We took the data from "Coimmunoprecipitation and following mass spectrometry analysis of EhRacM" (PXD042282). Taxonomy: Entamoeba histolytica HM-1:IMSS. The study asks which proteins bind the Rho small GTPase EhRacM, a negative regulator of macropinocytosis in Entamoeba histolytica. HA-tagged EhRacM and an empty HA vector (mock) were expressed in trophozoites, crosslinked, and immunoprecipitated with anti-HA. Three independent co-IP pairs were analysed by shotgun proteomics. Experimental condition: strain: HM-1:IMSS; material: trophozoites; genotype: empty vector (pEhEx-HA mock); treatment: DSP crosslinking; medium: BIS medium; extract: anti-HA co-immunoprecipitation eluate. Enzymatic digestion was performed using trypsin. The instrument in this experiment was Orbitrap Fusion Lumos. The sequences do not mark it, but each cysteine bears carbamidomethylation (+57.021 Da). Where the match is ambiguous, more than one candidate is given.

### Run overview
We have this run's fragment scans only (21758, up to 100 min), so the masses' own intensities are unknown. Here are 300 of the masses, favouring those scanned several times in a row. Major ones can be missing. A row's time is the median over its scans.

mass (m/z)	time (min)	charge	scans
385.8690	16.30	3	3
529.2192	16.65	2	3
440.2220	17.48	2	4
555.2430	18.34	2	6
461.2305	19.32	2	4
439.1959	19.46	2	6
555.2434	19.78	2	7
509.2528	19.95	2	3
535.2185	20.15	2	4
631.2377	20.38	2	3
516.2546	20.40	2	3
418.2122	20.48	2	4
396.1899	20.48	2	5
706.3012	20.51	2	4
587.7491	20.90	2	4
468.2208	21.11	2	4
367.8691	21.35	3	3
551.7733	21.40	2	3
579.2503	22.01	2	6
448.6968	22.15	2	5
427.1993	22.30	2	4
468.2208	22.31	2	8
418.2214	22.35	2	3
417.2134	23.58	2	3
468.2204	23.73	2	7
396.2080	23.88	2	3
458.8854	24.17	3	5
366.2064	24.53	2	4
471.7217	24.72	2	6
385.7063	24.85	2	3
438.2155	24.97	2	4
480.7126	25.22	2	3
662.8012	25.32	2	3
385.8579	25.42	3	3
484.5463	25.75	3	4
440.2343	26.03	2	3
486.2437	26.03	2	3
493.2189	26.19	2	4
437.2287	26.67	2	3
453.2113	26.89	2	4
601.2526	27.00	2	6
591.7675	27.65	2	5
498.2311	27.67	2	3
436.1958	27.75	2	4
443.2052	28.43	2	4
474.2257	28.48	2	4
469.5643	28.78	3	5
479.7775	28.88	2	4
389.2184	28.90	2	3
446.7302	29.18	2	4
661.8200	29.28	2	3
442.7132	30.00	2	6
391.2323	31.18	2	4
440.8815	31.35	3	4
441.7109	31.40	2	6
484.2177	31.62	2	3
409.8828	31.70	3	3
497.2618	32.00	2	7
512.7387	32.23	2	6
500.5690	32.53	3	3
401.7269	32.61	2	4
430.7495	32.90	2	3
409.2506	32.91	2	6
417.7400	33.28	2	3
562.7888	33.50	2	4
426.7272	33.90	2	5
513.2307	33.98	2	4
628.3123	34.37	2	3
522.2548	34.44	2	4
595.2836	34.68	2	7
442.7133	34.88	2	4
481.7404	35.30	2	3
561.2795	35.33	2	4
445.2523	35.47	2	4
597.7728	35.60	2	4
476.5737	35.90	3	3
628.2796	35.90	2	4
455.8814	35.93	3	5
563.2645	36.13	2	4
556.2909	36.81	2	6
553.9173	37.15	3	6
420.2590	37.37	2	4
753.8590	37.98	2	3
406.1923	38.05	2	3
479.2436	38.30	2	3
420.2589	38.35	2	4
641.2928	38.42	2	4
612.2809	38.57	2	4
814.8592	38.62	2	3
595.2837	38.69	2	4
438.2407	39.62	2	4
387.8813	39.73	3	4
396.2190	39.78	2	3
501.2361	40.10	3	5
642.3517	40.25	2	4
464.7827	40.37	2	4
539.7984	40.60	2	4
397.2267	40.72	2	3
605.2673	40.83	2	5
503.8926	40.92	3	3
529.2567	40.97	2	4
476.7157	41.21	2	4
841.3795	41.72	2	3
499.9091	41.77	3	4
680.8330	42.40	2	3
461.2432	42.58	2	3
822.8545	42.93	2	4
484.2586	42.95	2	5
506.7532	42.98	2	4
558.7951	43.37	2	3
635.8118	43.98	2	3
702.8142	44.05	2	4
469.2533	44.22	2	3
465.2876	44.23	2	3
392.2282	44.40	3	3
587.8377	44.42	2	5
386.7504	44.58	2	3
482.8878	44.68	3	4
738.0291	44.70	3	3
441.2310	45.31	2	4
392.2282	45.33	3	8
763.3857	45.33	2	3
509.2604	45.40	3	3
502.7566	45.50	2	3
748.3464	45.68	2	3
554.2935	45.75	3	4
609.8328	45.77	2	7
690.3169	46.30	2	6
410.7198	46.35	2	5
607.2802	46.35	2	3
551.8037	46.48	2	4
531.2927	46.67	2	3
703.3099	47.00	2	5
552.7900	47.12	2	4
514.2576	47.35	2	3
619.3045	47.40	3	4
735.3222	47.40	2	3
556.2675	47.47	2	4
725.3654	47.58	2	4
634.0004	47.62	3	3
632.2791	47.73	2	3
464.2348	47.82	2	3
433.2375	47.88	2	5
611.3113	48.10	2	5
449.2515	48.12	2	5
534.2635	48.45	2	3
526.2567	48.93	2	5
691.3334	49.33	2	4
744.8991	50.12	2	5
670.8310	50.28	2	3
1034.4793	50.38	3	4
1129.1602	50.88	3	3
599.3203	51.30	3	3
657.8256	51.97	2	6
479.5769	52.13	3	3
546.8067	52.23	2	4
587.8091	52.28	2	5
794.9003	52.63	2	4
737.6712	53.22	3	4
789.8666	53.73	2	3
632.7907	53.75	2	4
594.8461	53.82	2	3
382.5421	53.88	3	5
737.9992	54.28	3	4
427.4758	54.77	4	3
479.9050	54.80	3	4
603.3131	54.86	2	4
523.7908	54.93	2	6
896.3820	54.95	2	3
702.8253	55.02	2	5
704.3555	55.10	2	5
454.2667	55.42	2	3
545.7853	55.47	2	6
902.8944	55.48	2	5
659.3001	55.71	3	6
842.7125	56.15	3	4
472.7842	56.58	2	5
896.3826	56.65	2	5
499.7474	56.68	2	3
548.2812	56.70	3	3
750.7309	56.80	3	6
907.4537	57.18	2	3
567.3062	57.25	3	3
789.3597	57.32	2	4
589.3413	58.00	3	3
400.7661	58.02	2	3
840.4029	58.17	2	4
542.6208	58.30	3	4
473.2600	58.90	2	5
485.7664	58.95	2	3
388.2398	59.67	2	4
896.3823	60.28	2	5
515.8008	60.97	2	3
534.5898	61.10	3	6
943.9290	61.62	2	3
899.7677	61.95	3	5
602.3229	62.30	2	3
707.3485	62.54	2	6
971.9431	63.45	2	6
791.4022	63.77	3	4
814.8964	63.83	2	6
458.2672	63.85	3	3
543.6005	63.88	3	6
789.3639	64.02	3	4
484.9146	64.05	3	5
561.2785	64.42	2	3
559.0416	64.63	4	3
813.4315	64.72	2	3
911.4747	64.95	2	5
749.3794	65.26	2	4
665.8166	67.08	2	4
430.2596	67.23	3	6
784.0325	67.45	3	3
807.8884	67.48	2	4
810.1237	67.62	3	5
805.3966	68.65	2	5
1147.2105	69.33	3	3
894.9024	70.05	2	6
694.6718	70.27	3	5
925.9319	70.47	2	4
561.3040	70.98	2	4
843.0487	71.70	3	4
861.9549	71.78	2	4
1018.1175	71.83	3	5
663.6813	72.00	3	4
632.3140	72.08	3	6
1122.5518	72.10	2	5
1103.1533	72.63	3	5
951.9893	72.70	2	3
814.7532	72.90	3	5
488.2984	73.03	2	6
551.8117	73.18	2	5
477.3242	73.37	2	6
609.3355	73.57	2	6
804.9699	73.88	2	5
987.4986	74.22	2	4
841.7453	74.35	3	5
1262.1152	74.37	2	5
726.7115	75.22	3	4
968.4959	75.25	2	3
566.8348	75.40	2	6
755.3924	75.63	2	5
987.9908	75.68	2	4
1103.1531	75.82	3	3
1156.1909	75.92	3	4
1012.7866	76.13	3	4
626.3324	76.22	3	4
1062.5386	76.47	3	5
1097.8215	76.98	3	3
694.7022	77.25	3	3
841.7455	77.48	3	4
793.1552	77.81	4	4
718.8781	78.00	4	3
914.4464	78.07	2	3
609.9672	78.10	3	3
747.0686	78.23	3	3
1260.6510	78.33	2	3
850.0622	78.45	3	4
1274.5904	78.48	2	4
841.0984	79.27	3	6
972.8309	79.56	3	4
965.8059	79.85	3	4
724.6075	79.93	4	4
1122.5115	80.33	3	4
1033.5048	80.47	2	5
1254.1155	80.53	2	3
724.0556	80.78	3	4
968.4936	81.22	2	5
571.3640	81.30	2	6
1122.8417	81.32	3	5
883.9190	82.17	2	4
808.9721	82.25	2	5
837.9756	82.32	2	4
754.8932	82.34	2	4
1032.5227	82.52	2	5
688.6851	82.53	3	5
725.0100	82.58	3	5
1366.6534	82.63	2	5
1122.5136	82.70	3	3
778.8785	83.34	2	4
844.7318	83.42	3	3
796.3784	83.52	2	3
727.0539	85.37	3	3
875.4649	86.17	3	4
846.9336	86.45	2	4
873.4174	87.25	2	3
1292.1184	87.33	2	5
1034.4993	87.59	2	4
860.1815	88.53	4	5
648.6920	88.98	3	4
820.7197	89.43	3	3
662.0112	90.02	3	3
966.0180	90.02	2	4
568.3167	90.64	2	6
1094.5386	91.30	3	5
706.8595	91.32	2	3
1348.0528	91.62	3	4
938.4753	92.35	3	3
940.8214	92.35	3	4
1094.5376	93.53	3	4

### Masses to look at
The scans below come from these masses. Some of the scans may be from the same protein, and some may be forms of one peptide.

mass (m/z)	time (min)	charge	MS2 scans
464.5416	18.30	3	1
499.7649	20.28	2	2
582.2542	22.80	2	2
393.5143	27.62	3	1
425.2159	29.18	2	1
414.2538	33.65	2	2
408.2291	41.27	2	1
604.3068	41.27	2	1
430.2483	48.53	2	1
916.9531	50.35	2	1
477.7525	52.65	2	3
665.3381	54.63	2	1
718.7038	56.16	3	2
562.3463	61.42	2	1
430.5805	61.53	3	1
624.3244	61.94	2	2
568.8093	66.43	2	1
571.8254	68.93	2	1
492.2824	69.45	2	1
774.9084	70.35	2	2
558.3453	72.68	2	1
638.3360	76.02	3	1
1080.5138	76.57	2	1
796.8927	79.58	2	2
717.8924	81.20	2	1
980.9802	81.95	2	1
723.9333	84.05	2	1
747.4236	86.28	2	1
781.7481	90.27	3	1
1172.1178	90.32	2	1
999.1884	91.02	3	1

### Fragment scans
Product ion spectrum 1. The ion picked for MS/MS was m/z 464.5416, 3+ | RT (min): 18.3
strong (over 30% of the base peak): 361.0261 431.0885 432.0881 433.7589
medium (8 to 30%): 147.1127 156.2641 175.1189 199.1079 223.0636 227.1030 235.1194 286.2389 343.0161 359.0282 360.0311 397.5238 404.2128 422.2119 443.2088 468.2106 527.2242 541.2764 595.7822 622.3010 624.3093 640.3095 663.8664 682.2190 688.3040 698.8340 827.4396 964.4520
Sequences that fit: {"HPEYIM(ox)HSSM(ox)K": "firm"}
Source protein: Uncharacterized protein (EHI_035720, C4LY01)
Annotation:
y1	147.1127
b2	235.1194
y4-CH4SO	404.2128
parent-CH4SO³⁺	443.2088
y4	468.2106
b4	527.2242
y5-CH4SO	541.2764
b5-H2O	622.3010
b5	640.3095
y6-CH4SO	688.3040
y8-CH4SO	964.4520

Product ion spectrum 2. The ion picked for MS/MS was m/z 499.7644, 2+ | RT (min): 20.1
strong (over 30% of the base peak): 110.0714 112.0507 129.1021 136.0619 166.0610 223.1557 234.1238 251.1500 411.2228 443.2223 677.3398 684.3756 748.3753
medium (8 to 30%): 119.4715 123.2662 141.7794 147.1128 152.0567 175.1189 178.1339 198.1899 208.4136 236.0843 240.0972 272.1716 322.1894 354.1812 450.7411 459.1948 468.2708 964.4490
Sequences that fit: {"LHAQNM(ox)LR": "firm"}
Source protein: Uncharacterized protein (EHI_035720, C4LY01)
Annotation:
imm H	110.0714
y1	175.1189
a2	223.1557
b2	251.1500
b3	322.1894
y7-CH4SO²⁺	411.2228
y7²⁺	443.2223
y5	677.3398
y6-CH4SO	684.3756
y6	748.3753

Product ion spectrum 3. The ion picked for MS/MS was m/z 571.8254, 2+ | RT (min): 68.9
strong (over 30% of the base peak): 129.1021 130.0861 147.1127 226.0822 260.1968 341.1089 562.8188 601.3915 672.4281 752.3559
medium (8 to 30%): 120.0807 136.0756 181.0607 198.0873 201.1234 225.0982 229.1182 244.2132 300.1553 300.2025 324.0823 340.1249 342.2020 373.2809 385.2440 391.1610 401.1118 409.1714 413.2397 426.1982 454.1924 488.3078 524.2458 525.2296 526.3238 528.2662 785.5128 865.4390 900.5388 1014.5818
Sequences that fit: {"QNDLALDILK": "firm"}
Source protein: Rap/Ran GTPase-activating protein, putative (EHI_152690, C4LSV3)
Annotation:
y1-H2O	129.1021
y1-NH3	130.0861
y1	147.1127
int DL-CO	201.1234
b2-H2O	225.0982
b2-NH3	226.0822
int DL	229.1182
y2	260.1968
int DLA	300.1553
b3-H2O	340.1249
b3-NH3	341.1089
int LDI	342.2020
y3	373.2809
int DLAL	413.2397
b4-NH3	454.1924
y4	488.3078
b5-H2O	524.2458
b5-NH3	525.2296
parent-H2O²⁺	562.8188
y5	601.3915
y6	672.4281
b7-H2O	752.3559
y7	785.5128
b8-H2O	865.4390
y8	900.5388
y9	1014.5818

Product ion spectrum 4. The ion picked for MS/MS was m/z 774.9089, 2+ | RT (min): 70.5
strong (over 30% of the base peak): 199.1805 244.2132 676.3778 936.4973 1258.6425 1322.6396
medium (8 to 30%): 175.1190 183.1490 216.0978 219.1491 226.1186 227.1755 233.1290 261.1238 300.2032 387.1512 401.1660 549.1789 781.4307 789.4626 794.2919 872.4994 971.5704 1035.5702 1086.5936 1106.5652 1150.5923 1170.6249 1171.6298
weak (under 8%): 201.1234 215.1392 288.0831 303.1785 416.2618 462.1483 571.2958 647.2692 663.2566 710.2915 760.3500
Sequences that fit: {"IIGDDVM(ox)LPYLQR": "firm"}
Source protein: Rap/Ran GTPase-activating protein, putative (EHI_152690, C4LSV3)
Annotation:
y1	175.1190
a2	199.1805
b2	227.1755
int PY-CO	233.1290
int PY	261.1238
int GDD	288.0831
y2	303.1785
int GDDV	387.1512
int IGDD	401.1660
y3	416.2618
y5	676.3778
b7	760.3500
y6	789.4626
y7-CH4SO	872.4994
y7	936.4973
y8-CH4SO	971.5704
y8	1035.5702
y9-CH4SO	1086.5936
y9	1150.5923
y11-CH4SO	1258.6425
y11	1322.6396

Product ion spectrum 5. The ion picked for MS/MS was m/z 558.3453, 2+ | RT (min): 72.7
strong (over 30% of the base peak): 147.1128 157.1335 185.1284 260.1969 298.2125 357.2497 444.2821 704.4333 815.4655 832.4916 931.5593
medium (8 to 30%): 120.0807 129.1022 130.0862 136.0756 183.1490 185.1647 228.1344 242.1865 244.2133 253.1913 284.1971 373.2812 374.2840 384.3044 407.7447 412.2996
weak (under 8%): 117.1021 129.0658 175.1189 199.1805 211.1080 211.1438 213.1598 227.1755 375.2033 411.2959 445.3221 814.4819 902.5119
Sequences that fit: {"ALVQFLSPIK": "firm"}
Source protein: Uncharacterized protein (EHI_035720, C4LY01)
Annotation:
imm F	120.0807
y1-H2O	129.1022
y1-NH3	130.0862
y1	147.1128
a2	157.1335
int PI-CO	183.1490
b2	185.1284
int LV-CO	185.1647
int PI	211.1438
int LV	213.1598
int VQ	228.1344
y2-H2O	242.1865
y2	260.1969
b3	284.1971
y3	357.2497
int VQF	375.2033
y7-H2O²⁺	407.7447
y4	444.2821
y6	704.4333
y7-H2O	814.4819
y7-NH3	815.4655
y7	832.4916
y8	931.5593

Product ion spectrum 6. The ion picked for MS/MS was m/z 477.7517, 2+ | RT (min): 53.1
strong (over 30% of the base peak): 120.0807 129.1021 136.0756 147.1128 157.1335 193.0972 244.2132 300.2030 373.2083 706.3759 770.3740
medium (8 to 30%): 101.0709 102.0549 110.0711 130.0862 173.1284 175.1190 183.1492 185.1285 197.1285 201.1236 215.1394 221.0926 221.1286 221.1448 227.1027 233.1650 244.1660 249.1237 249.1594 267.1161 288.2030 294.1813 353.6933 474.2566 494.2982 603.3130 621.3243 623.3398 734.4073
Sequences that fit: {"GYLFTPEK": "good"}
Source protein: Uncharacterized protein (EHI_035720, C4LY01)
Annotation:
imm E	102.0549
imm F	120.0807
y1-H2O	129.1021
y1-NH3	130.0862
imm Y	136.0756
y1	147.1128
a2	193.0972
b2	221.0926
int FT-CO	221.1286
int PE	227.1027
int FT	249.1237
y3	373.2083
y4	474.2566
y5-H2O	603.3130
y5	621.3243
y6	734.4073

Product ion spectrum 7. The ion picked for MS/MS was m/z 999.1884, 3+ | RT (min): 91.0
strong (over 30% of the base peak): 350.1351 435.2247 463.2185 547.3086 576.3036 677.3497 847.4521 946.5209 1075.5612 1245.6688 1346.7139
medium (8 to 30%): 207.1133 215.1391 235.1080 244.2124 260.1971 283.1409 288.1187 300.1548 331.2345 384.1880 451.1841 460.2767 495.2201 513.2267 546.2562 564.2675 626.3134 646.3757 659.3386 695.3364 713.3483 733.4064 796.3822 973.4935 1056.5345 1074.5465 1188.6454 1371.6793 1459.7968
Sequences that fit: {"YADIITPNATELSFLTGLEVNSVSEAIK": "firm"}
Source protein: pyridoxal kinase (EHI_126090, C4LVZ4)
Annotation:
a2	207.1133
int IT	215.1391
b2	235.1080
y2	260.1971
int PNA	283.1409
int SEA	288.1187
int ADI	300.1548
y3	331.2345
b3	350.1351
int TPNA	384.1880
a4	435.2247
y4	460.2767
b4	463.2185
int PNATE	513.2267
y5	547.3086
b5	576.3036
int PNATEL	626.3134
y6	646.3757
b6-H2O	659.3386
b6	677.3497
y7	733.4064
y8	847.4521
y9	946.5209
y10	1075.5612
y11	1188.6454
y12	1245.6688
y13	1346.7139
b13-H2O	1371.6793
y14	1459.7968

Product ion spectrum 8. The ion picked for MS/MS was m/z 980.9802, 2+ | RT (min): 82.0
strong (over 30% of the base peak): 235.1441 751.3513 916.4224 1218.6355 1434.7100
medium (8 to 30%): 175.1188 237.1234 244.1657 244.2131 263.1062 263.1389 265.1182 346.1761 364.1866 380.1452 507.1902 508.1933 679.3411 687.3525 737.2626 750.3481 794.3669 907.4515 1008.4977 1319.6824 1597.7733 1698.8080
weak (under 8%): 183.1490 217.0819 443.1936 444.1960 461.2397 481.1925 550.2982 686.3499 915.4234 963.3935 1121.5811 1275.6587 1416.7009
Sequences that fit: {"YVTYDTPITIDEFIDR": "firm"}
Source protein: NGG1-interacting factor 3, putative (EHI_161860, C4M6M9)
Annotation:
y1	175.1188
int DT	217.0819
a2	235.1441
int TY-CO	237.1234
b2	263.1389
int TY	265.1182
b3-H2O	346.1761
b3	364.1866
int TYD	380.1452
int TYDT	481.1925
y4	550.2982
y5	679.3411
y6	794.3669
y7	907.4515
y8	1008.4977
y9	1121.5811
y10	1218.6355
y11	1319.6824
y12-H2O	1416.7009
y12	1434.7100
y13	1597.7733
y14	1698.8080

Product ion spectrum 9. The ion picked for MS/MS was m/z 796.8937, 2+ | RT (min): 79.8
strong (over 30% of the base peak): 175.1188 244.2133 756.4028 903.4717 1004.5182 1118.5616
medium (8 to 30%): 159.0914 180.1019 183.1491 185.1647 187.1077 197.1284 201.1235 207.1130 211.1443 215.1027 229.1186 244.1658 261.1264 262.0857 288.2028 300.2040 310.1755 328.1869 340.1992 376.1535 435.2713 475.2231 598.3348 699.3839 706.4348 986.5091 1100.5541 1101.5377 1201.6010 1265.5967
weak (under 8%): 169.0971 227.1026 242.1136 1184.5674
Sequences that fit: {"VDLM(ox)NTFGTYFLR": "firm"}
Source protein: Rap/Ran GTPase-activating protein, putative (EHI_152690, C4LSV3)
Annotation:
y1	175.1188
a2	187.1077
int DL-CO	201.1235
b2	215.1027
int DL	229.1186
int LM(ox)	261.1264
int M(ox)N	262.0857
y2	288.2028
b3-H2O	310.1755
b3	328.1869
int DLM(ox)	376.1535
y3	435.2713
b4	475.2231
y4	598.3348
y5	699.3839
y6	756.4028
y7	903.4717
y8-H2O	986.5091
y8	1004.5182
y9-H2O	1100.5541
y9-NH3	1101.5377
y9	1118.5616
y10-CH4SO	1201.6010
y10	1265.5967

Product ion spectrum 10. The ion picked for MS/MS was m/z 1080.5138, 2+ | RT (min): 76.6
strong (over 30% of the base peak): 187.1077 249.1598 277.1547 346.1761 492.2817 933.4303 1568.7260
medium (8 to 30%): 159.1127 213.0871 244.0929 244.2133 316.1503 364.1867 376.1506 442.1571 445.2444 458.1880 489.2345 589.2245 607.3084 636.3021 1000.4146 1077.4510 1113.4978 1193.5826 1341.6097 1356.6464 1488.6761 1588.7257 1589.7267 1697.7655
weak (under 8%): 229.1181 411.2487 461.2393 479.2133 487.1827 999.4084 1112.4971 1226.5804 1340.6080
Sequences that fit: {"YISVEPDYIFPNDDPTFK": "firm"}
Source protein: Rap/Ran GTPase-activating protein, putative (EHI_152690, C4LSV3)
Annotation:
int SV-CO	159.1127
int SV	187.1077
int PD	213.0871
int VE	229.1181
a2	249.1598
b2	277.1547
int SVE	316.1503
b3-H2O	346.1761
b3	364.1867
int PDY	376.1506
int PNDD	442.1571
b4-H2O	445.2444
int PDYI	489.2345
y4	492.2817
y5	607.3084
int PDYIF	636.3021
y8	933.4303
y10	1193.5826
y11	1356.6464
y13	1568.7260
y14	1697.7655

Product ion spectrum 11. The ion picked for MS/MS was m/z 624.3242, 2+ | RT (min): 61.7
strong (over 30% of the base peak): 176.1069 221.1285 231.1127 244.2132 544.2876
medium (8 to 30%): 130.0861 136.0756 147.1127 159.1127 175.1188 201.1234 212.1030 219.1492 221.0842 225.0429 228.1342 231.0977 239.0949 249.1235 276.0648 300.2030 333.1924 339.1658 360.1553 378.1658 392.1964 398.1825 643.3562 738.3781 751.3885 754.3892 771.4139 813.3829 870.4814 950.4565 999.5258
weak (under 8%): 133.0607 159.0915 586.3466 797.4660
Sequences that fit: {"FTEVQVPNWK": "firm"}
Source protein: Rap/Ran GTPase-activating protein, putative (EHI_152690, C4LSV3)
Annotation:
y1-NH3	130.0861
y1	147.1127
imm W	159.0915
int PN	212.1030
a2	221.1285
int VQ	228.1342
int TE	231.0977
b2-H2O	231.1127
b2	249.1235
y2	333.1924
b3-H2O	360.1553
b3	378.1658
int PNW	398.1825
y4	544.2876
y5	643.3562
y6-NH3	754.3892
y6	771.4139
y7	870.4814
y8	999.5258

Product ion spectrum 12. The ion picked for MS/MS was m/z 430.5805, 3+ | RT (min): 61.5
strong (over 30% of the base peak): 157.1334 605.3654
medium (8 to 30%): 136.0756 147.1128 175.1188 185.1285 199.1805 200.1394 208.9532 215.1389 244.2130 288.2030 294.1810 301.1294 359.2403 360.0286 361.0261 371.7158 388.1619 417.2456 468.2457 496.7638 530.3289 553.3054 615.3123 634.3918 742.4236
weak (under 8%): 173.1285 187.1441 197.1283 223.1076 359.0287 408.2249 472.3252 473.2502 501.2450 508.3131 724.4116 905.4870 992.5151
Sequences that fit: {"AILSYHPTLFK": "firm"}
Source protein: NGG1-interacting factor 3, putative (EHI_161860, C4M6M9)
Annotation:
imm Y	136.0756
y1	147.1128
a2	157.1334
b2	185.1285
int TL-CO	187.1441
int TL-H2O	197.1283
int TL	215.1389
y2	294.1810
int YH	301.1294
y6²⁺	371.7158
int SYH	388.1619
y8²⁺	496.7638
int LSYH	501.2450
y4	508.3131
y9²⁺	553.3054
y5	605.3654
y6-H2O	724.4116
y6	742.4236
y7	905.4870
y8	992.5151

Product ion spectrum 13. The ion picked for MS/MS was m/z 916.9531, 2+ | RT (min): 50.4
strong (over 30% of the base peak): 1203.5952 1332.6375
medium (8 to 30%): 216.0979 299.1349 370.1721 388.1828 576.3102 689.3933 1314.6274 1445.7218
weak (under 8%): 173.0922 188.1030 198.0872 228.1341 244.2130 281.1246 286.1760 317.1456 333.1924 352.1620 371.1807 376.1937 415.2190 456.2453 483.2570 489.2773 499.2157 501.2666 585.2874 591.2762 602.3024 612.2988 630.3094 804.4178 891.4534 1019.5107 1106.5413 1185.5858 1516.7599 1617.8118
Sequences that fit: {"NTTAIEPSQSDISIGSGR": "firm"}
Source protein: NGG1-interacting factor 3, putative (EHI_161860, C4M6M9)
Annotation:
int TA	173.0922
a2	188.1030
b2-H2O	198.0872
b2	216.0979
int TAI	286.1760
b3-H2O	299.1349
b3	317.1456
b4-H2O	370.1721
y4	376.1937
b4	388.1828
int TAIE	415.2190
b5-H2O	483.2570
y5	489.2773
b5	501.2666
y6	576.3102
y12²⁺	602.3024
b6-H2O	612.2988
b6	630.3094
y7	689.3933
y8	804.4178
y9	891.4534
y10	1019.5107
y11	1106.5413
y12-H2O	1185.5858
y12	1203.5952
y13-H2O	1314.6274
y13	1332.6375
y14	1445.7218
y15	1516.7599
y16	1617.8118

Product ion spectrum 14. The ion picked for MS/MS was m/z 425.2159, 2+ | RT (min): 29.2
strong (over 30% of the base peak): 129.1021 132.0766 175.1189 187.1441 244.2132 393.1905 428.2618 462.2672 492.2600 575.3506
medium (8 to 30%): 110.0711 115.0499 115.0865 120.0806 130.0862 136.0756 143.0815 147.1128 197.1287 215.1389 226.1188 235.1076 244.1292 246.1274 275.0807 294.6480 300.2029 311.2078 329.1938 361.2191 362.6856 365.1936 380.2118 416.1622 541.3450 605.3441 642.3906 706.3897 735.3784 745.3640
Sequences that fit: {"NCITSVR": "firm"}
Source protein: Rap/Ran GTPase-activating protein, putative (EHI_152690, C4LSV3)
Annotation:
y1	175.1189
b2	275.0807
y3	361.2191
y4	462.2672
y5	575.3506
y6	735.3784

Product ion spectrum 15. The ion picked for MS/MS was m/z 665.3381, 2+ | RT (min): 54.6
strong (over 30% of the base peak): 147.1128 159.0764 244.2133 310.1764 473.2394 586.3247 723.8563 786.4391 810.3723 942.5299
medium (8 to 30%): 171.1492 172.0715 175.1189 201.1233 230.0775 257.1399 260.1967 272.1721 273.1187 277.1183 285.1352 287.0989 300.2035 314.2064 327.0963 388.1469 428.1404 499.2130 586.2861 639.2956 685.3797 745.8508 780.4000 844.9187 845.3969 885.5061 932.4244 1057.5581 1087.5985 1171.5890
Sequences that fit: {"TGNDGVTVLYYK": "firm"}
Source protein: Rap/Ran GTPase-activating protein, putative (EHI_152690, C4LSV3)
Annotation:
y1	147.1128
b2	159.0764
int GN	172.0715
int VT	201.1233
int ND	230.0775
b3	273.1187
int GND	287.0989
y2	310.1764
int TVL	314.2064
b4	388.1469
b5-NH3	428.1404
y3	473.2394
y4	586.3247
y6	786.4391
y7	885.5061
y8	942.5299
y9	1057.5581
y10	1171.5890

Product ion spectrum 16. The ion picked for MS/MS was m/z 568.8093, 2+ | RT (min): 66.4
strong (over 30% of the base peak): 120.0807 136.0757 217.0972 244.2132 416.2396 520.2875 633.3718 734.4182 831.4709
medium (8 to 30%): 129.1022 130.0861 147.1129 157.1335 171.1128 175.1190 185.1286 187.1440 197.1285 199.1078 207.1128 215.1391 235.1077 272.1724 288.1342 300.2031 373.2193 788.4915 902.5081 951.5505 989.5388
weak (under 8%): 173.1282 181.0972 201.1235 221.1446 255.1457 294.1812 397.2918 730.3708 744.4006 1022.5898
Sequences that fit: {"FSAPTLFTPR": "firm"}
Source protein: Uncharacterized protein (EHI_035720, C4LY01)
Annotation:
imm F	120.0807
int PT-CO	171.1128
y1	175.1190
int PT-H2O	181.0972
int TL-CO	187.1440
int TL-H2O	197.1285
int PT	199.1078
a2	207.1128
int TL	215.1391
b2-H2O	217.0972
b2	235.1077
y2-NH3	255.1457
y2	272.1724
b3-H2O	288.1342
y3	373.2193
y7²⁺	416.2396
y4	520.2875
y5	633.3718
y6	734.4182
y7	831.4709
y8	902.5081
y9	989.5388

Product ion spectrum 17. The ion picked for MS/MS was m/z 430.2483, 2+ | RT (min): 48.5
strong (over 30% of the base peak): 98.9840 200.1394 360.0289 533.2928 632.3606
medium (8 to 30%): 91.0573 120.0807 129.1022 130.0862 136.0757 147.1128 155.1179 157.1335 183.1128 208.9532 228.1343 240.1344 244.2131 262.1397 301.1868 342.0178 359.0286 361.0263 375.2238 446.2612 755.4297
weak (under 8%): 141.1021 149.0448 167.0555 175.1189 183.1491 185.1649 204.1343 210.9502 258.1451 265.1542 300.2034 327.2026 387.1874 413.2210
Sequences that fit: {"NLVSALDK": "firm"}
Source protein: Rap/Ran GTPase-activating protein, putative (EHI_152690, C4LSV3)
Annotation:
y1-H2O	129.1022
y1-NH3	130.0862
y1	147.1128
a2	200.1394
b2	228.1343
y5-H2O²⁺	258.1451
y2	262.1397
b3	327.2026
y3	375.2238
int SALD	387.1874
y4	446.2612
y5	533.2928
y6	632.3606

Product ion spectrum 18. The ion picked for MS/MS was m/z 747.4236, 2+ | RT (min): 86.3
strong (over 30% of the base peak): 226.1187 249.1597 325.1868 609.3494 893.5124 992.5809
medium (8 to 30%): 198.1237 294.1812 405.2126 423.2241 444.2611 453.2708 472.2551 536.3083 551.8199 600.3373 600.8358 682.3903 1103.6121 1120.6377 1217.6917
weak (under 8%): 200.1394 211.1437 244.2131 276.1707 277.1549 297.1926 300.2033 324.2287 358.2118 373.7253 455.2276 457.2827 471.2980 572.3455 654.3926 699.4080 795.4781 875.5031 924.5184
Sequences that fit: {"LYPQVFPLIEFK": "firm"}
Source protein: Rap/Ran GTPase-activating protein, putative (EHI_152690, C4LSV3)
Annotation:
int PQ-CO	198.1237
int PL	211.1437
int PQ	226.1187
a2	249.1597
y2-H2O	276.1707
b2	277.1549
y2	294.1812
int PLI	324.2287
int PQV	325.1868
int FPL	358.2118
y6²⁺	373.7253
y3-H2O	405.2126
y3	423.2241
int PLIE	453.2708
int VFPL	457.2827
int FPLI	471.2980
int PQVF	472.2551
y4	536.3083
y9-H2O²⁺	551.8199
int PLIEF	600.3373
y10-NH3²⁺	600.8358
y10²⁺	609.3494
int PQVFPL	682.3903
y7-H2O	875.5031
y7	893.5124
y8	992.5809
y9-NH3	1103.6121
y9	1120.6377
y10	1217.6917

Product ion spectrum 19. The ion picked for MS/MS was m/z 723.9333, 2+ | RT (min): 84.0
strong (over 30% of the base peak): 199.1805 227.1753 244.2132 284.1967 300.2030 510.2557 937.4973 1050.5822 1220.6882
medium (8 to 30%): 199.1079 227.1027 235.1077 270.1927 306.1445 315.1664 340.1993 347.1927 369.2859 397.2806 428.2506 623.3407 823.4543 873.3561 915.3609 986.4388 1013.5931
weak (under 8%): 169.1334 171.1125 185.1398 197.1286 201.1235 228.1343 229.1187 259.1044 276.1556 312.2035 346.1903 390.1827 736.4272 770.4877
Sequences that fit: {"IIGLLNSLIYAEK": "firm"}
Source protein: Rap/Ran GTPase-activating protein, putative (EHI_152690, C4LSV3)
Annotation:
int IG	171.1125
a2	199.1805
int SL	201.1235
b2	227.1753
int LN	228.1343
int YA	235.1077
y2	276.1556
b3	284.1967
int LNS	315.1664
y3	347.1927
a4	369.2859
b4	397.2806
int LLNS	428.2506
y4	510.2557
y5	623.3407
y6	736.4272
y7	823.4543
y8	937.4973
y9	1050.5822
y11	1220.6882

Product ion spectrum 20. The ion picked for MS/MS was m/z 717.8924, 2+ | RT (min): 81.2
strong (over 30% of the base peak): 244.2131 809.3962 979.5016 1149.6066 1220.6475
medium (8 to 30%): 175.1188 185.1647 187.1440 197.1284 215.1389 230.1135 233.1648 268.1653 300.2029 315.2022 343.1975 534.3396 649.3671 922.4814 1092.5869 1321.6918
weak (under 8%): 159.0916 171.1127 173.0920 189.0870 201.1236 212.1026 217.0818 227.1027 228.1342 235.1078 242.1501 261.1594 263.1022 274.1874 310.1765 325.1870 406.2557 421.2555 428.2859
Sequences that fit: {"ITAGLGLCDLFVR": "firm"}
Source protein: Rap/Ran GTPase-activating protein, putative (EHI_152690, C4LSV3)
Annotation:
int GL	171.1127
int TA	173.0920
y1	175.1188
a2	187.1440
b2-H2O	197.1284
int TAG-H2O	212.1026
b2	215.1389
int GLG	228.1342
int TAG	230.1135
int LF-CO	233.1648
int AGL	242.1501
int LF	261.1594
b3-H2O	268.1653
y2	274.1874
a4	315.2022
b4-H2O	325.1870
b4	343.1975
y3	421.2555
y4	534.3396
y5	649.3671
y6	809.3962
y7	922.4814
y8	979.5016
y9	1092.5869
y10	1149.6066
y11	1220.6475
y12	1321.6918

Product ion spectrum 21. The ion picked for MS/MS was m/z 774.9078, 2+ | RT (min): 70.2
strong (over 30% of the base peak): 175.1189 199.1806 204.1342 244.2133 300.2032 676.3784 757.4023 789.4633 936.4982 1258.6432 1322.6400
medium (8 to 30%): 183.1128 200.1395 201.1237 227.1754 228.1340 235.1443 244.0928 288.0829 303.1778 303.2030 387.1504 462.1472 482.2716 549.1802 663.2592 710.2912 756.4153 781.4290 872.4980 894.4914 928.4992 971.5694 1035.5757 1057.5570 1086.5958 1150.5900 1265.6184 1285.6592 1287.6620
The same precursor as scan 4 and at about the same time. Recurring here: scan 4's y1, y2, y5, y6, y7, y8, y9 and y11.
Sequences that fit: {"IIGDDVM(ox)LPYLQR": "firm"}
Source protein: Rap/Ran GTPase-activating protein, putative (EHI_152690, C4LSV3)
Annotation:
y1	175.1189
a2	199.1806
b2	227.1754
int GDD	288.0829
y2	303.1778
int GDDV	387.1504
y5	676.3784
y6	789.4633
y7-CH4SO	872.4980
y7	936.4982
y8-CH4SO	971.5694
y8	1035.5757
y9-CH4SO	1086.5958
y9	1150.5900
y11-CH4SO	1258.6432
y10	1265.6184
y11	1322.6400

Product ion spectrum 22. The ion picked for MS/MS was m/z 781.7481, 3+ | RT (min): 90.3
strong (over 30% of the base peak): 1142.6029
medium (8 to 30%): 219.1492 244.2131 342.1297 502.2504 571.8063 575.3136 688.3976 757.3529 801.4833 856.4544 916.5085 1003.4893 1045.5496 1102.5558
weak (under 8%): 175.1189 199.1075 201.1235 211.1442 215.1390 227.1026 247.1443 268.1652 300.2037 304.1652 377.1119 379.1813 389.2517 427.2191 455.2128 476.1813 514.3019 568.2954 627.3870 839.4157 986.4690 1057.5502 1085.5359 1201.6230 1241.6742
Sequences that fit: {"VFGPLLDNM(ox)VVPEDILGELTR": "firm"}
Source protein: Rap/Ran GTPase-activating protein, putative (EHI_152690, C4LSV3)
Annotation:
y1	175.1189
int PE-CO	199.1075
int PL	211.1442
int LT	215.1390
a2	219.1492
int PE	227.1026
b2	247.1443
int GPL	268.1652
b3	304.1652
int PED	342.1297
int DNM(ox)	377.1119
y3	389.2517
int PEDI	455.2128
int DNM(ox)V	476.1813
b5	514.3019
int PEDIL	568.2954
y10²⁺	571.8063
y5	575.3136
b6	627.3870
y6	688.3976
y7	801.4833
b8	856.4544
y8	916.5085
b9-NH3	986.4690
b9	1003.4893
y9	1045.5496
b10-NH3	1085.5359
b10	1102.5558
y10	1142.6029
b11	1201.6230
y11	1241.6742

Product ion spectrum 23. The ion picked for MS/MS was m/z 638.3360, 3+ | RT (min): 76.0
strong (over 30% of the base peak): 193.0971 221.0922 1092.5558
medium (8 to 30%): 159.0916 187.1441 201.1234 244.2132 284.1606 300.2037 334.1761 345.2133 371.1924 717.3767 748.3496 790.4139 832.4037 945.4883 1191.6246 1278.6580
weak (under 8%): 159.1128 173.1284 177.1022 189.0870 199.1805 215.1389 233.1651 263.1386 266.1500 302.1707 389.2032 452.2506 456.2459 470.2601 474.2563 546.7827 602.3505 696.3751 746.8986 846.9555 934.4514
Sequences that fit: {"GYLSTISVFLDDKEPTK": "firm"}
Source protein: Rap/Ran GTPase-activating protein, putative (EHI_152690, C4LSV3)
Annotation:
int LS-CO	173.1284
int TI-CO	187.1441
int ST	189.0870
a2	193.0971
int LS	201.1234
int TI	215.1389
b2	221.0922
int LST-H2O	284.1606
int LST	302.1707
b3	334.1761
y3	345.2133
int STIS	389.2032
y4-H2O	456.2459
y4	474.2563
y9²⁺	546.7827
y5	602.3505
y12²⁺	696.3751
y6	717.3767
y13²⁺	746.8986
y14²⁺	790.4139
y7	832.4037
y15²⁺	846.9555
y8	945.4883
y9	1092.5558
y10	1191.6246
y11	1278.6580

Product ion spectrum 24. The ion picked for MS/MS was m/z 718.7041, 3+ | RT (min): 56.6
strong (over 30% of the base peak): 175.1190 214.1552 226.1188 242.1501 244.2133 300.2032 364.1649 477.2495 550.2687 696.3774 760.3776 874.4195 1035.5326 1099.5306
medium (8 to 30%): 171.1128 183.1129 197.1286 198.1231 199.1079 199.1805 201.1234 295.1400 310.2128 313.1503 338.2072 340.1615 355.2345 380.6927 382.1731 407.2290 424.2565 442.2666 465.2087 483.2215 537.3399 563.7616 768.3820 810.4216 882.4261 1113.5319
Sequences that fit: {"QIISLPTNSTPQNPNQM(ox)VR": "good"}
Source protein: Rap/Ran GTPase-activating protein, putative (EHI_152690, C4LSV3)
Annotation:
int PT-CO	171.1128
y1	175.1190
int IS-H2O	183.1129
int PQ-CO	198.1231
int PT	199.1079
int IS	201.1234
a2	214.1552
int PQ	226.1188
b2	242.1501
int PTN-H2O	295.1400
int PTN	313.1503
b3-NH3	338.2072
int PQN	340.1615
b3	355.2345
y6²⁺	380.6927
b4-H2O	424.2565
b4	442.2666
b5-H2O	537.3399
y9²⁺	550.2687
y6-CH4SO	696.3774
y6	760.3776
y7-CH4SO	810.4216
y7	874.4195
y9-CH4SO	1035.5326
y9	1099.5306

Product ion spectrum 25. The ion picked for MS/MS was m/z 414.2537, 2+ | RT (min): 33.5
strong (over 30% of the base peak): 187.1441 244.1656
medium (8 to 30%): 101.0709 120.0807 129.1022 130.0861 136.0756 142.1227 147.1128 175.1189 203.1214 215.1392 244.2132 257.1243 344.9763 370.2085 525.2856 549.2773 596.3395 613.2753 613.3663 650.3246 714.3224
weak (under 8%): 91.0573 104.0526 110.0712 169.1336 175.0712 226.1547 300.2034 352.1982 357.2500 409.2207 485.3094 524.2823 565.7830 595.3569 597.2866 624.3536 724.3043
Sequences that fit: {"TLQQIPK": "firm"}
Source protein: Rap/Ran GTPase-activating protein, putative (EHI_152690, C4LSV3)
Annotation:
imm Q	101.0709
y1-H2O	129.1022
y1-NH3	130.0861
y1	147.1128
a2	187.1441
b2	215.1392
y2-H2O	226.1547
y2	244.1656
y3	357.2500
int LQQ	370.2085
y4	485.3094
y5-NH3	596.3395
y5	613.3663

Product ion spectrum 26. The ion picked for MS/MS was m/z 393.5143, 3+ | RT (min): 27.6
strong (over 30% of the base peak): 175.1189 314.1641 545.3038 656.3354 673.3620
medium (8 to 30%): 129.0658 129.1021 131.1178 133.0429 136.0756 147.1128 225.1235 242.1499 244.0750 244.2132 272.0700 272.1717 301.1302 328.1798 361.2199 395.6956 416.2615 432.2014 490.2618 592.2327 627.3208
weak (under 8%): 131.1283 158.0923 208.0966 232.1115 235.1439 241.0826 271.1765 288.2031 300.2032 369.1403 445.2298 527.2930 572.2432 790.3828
Sequences that fit: {"ECVYHESVR": "firm"}
Source protein: Rap/Ran GTPase-activating protein, putative (EHI_152690, C4LSV3)
Annotation:
imm C(cam)	133.0429
imm Y	136.0756
y1-NH3	158.0923
y1	175.1189
b2-H2O	272.0700
y5²⁺	314.1641
y3	361.2199
y6²⁺	395.6956
y7²⁺	445.2298
y4	490.2618
y5	627.3208
y6	790.3828

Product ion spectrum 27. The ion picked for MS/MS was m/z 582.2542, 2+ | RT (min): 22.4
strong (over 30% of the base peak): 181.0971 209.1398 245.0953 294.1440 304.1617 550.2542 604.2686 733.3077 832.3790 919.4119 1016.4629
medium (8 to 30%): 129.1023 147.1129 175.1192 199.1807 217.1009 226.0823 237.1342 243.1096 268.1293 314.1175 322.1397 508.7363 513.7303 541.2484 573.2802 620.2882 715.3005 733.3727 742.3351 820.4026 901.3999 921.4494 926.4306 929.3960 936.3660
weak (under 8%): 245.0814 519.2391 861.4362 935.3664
Sequences that fit: {"M(ox)PSVEGNEER": "firm"}
Source protein: Rap/Ran GTPase-activating protein, putative (EHI_152690, C4LSV3)
Annotation:
y1	175.1192
b2-CH4SO	181.0971
a2	217.1009
b2	245.0953
b3-CH4SO	268.1293
y2	304.1617
b3-H2O	314.1175
y9²⁺	508.7363
parent-CH4SO²⁺	550.2542
y5	604.2686
y6-H2O	715.3005
y6	733.3077
y7	832.3790
y8-H2O	901.3999
y8	919.4119
y9	1016.4629

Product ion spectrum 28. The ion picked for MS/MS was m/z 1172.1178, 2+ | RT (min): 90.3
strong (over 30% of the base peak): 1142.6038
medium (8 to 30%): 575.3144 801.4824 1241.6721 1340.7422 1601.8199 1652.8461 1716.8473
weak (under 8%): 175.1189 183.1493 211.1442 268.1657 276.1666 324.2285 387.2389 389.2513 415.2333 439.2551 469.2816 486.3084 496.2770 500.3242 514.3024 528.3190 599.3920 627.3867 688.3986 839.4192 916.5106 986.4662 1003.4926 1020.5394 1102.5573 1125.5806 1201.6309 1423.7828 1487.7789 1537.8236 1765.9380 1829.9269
The same neutral mass as scan 22, at another charge and at about the same time. Recurring here: that scan's y1, y3, y5, y6, y7, y8, y10 and y11.
Sequences that fit: {"VFGPLLDNM(ox)VVPEDILGELTR": "firm"}
Source protein: Rap/Ran GTPase-activating protein, putative (EHI_152690, C4LSV3)
Annotation:
y1	175.1189
int PL-CO	183.1493
int PL	211.1442
int GPL	268.1657
y2	276.1666
int PLL	324.2285
y3	389.2513
int FGPL	415.2333
int PLLD	439.2551
a5	486.3084
b5	514.3024
y5	575.3144
a6	599.3920
b6	627.3867
y6	688.3986
y7	801.4824
y8	916.5106
b9-NH3	986.4662
b9	1003.4926
y18²⁺	1020.5394
b10	1102.5573
y10-NH3	1125.5806
y10	1142.6038
b11	1201.6309
y11	1241.6721
y12	1340.7422
y13-CH4SO	1423.7828
y13	1487.7789
y14-CH4SO	1537.8236
y14	1601.8199
y15-CH4SO	1652.8461
y15	1716.8473
y16-CH4SO	1765.9380
y16	1829.9269

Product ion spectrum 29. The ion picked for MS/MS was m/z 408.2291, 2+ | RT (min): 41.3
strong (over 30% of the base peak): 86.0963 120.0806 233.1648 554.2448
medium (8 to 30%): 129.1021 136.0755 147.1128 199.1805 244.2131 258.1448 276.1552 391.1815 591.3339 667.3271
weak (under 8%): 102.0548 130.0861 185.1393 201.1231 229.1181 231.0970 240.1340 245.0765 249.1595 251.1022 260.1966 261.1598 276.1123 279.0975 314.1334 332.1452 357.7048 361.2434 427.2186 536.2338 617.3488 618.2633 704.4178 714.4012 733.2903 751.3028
Sequences that fit: {"TPDLLEK": "firm"}
Source protein: Uncharacterized protein (EHI_035720, C4LY01)
Annotation:
imm L/I	86.0963
imm E	102.0548
y1-H2O	129.1021
y1-NH3	130.0861
y1	147.1128
y2-H2O	258.1448
y2	276.1552
b3	314.1334
y6²⁺	357.7048
b4	427.2186
y5	617.3488
y6	714.4012

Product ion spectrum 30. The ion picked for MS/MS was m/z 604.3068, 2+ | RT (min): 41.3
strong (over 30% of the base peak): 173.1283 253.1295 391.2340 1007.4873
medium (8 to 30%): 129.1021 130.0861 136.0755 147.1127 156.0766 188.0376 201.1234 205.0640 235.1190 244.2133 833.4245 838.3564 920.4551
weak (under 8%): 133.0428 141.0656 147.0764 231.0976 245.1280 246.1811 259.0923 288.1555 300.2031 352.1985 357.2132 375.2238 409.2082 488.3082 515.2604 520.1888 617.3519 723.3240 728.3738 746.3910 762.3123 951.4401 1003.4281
Sequences that fit: {"SLSSSEEIEVK": "firm"}
Source protein: Rap/Ran GTPase-activating protein, putative (EHI_152690, C4LSV3)
Annotation:
y1-H2O	129.1021
y1-NH3	130.0861
y1	147.1127
a2	173.1283
b2	201.1234
int EE-CO	231.0976
y2	246.1811
int EE	259.0923
b3	288.1555
y3-H2O	357.2132
y3	375.2238
y4	488.3082
y5	617.3519
y6	746.3910
y7	833.4245
y8	920.4551
y9	1007.4873

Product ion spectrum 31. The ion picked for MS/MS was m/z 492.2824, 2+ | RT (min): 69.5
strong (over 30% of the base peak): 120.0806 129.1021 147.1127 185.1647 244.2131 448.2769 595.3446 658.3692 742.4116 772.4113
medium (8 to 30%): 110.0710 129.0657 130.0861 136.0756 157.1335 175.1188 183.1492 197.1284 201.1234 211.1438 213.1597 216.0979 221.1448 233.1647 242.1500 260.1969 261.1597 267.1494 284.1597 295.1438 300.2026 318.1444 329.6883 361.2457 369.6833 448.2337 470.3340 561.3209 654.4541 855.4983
Sequences that fit: {"GALFFSTLK": "firm"}
Source protein: Uncharacterized protein (EHI_035720, C4LY01)
Annotation:
imm F	120.0806
b2	129.0657
y1-H2O	129.1021
y1-NH3	130.0861
y1	147.1127
int LF-CO	233.1647
b3	242.1500
y2	260.1969
int LF	261.1597
int FF-CO	267.1494
int FF	295.1438
y3	361.2457
y4	448.2769
y5	595.3446
y6	742.4116
y7	855.4983

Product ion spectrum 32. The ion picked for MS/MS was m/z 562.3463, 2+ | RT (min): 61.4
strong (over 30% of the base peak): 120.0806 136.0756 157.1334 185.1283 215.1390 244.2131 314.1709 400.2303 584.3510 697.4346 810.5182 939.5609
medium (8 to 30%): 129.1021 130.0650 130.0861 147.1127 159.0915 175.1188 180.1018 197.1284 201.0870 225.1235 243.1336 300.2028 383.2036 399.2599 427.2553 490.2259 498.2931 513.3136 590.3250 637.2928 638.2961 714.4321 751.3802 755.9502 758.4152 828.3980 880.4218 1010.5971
Sequences that fit: {"IAEIIAIPQR": "firm"}
Source protein: Uncharacterized protein (EHI_035720, C4LY01)
Annotation:
a2	157.1334
y1	175.1188
b2	185.1283
int AE	201.0870
int EI-CO	215.1390
int EI-H2O	225.1235
int EI	243.1336
b3	314.1709
y3-NH3	383.2036
a4	399.2599
y3	400.2303
b4	427.2553
y4	513.3136
y5	584.3510
y6	697.4346
y7	810.5182
y8	939.5609
y9	1010.5971

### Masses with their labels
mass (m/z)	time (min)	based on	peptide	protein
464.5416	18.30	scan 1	HPEYIM(ox)HSSM(ox)K	Uncharacterized protein (C4LY01)
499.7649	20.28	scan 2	LHAQNM(ox)LR	Uncharacterized protein (C4LY01)
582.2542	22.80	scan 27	M(ox)PSVEGNEER	Rap/Ran GTPase-activating protein, putative (C4LSV3)
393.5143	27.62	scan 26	ECVYHESVR	Rap/Ran GTPase-activating protein, putative (C4LSV3)
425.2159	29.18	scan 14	NCITSVR	Rap/Ran GTPase-activating protein, putative (C4LSV3)
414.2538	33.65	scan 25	TLQQIPK	Rap/Ran GTPase-activating protein, putative (C4LSV3)
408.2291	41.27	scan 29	TPDLLEK	Uncharacterized protein (C4LY01)
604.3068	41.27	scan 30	SLSSSEEIEVK	Rap/Ran GTPase-activating protein, putative (C4LSV3)
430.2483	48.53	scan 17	NLVSALDK	Rap/Ran GTPase-activating protein, putative (C4LSV3)
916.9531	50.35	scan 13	NTTAIEPSQSDISIGSGR	NGG1-interacting factor 3, putative (C4M6M9)
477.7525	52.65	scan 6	GYLFTPEK	Uncharacterized protein (C4LY01)
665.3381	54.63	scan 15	TGNDGVTVLYYK	Rap/Ran GTPase-activating protein, putative (C4LSV3)
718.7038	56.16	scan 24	QIISLPTNSTPQNPNQM(ox)VR	Rap/Ran GTPase-activating protein, putative (C4LSV3)
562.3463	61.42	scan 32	IAEIIAIPQR	Uncharacterized protein (C4LY01)
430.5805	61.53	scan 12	AILSYHPTLFK	NGG1-interacting factor 3, putative (C4M6M9)
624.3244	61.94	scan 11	FTEVQVPNWK	Rap/Ran GTPase-activating protein, putative (C4LSV3)
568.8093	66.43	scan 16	FSAPTLFTPR	Uncharacterized protein (C4LY01)
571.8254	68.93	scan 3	QNDLALDILK	Rap/Ran GTPase-activating protein, putative (C4LSV3)
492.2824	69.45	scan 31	GALFFSTLK	Uncharacterized protein (C4LY01)
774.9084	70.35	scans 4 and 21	IIGDDVM(ox)LPYLQR	Rap/Ran GTPase-activating protein, putative (C4LSV3)
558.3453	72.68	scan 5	ALVQFLSPIK	Uncharacterized protein (C4LY01)
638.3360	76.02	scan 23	GYLSTISVFLDDKEPTK	Rap/Ran GTPase-activating protein, putative (C4LSV3)
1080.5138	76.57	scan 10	YISVEPDYIFPNDDPTFK	Rap/Ran GTPase-activating protein, putative (C4LSV3)
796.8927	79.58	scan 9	VDLM(ox)NTFGTYFLR	Rap/Ran GTPase-activating protein, putative (C4LSV3)
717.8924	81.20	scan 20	ITAGLGLCDLFVR	Rap/Ran GTPase-activating protein, putative (C4LSV3)
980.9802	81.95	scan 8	YVTYDTPITIDEFIDR	NGG1-interacting factor 3, putative (C4M6M9)
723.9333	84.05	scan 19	IIGLLNSLIYAEK	Rap/Ran GTPase-activating protein, putative (C4LSV3)
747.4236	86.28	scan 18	LYPQVFPLIEFK	Rap/Ran GTPase-activating protein, putative (C4LSV3)
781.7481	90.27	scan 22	VFGPLLDNM(ox)VVPEDILGELTR	Rap/Ran GTPase-activating protein, putative (C4LSV3)
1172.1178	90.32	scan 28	VFGPLLDNM(ox)VVPEDILGELTR	Rap/Ran GTPase-activating protein, putative (C4LSV3)
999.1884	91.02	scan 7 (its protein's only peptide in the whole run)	YADIITPNATELSFLTGLEVNSVSEAIK	pyridoxal kinase (C4LVZ4) (rests on one peptide)

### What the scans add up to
- Scans 1, 2, 5, 6, 16, 29, 31 and 32: 8 peptides of Uncharacterized protein (EHI_035720, C4LY01). These scans cover residues 100-106, 127-136, 239-248, 269-277, 342-351, 571-581, 665-672 and 776-783 of its 828 residues.
- Scans 3, 4, 9, 10, 11, 14, 15, 17, 18, 19, 20, 21, 22, 23, 24, 25, 26, 27, 28 and 30: 18 peptides of Rap/Ran GTPase-activating protein, putative (EHI_152690, C4LSV3). These scans cover residues 448-484, 516-522, 537-573, 644-668, 715-724, 898-907, 979-985, 1039-1046, 1106-1117, 1122-1140, 1200-1220, 1234-1246 and 1264-1280 of its 1283 residues.
- Scans 8, 12 and 13: 3 peptides of NGG1-interacting factor 3, putative (EHI_161860, C4M6M9). These scans cover residues 59-69 and 129-162 of its 267 residues.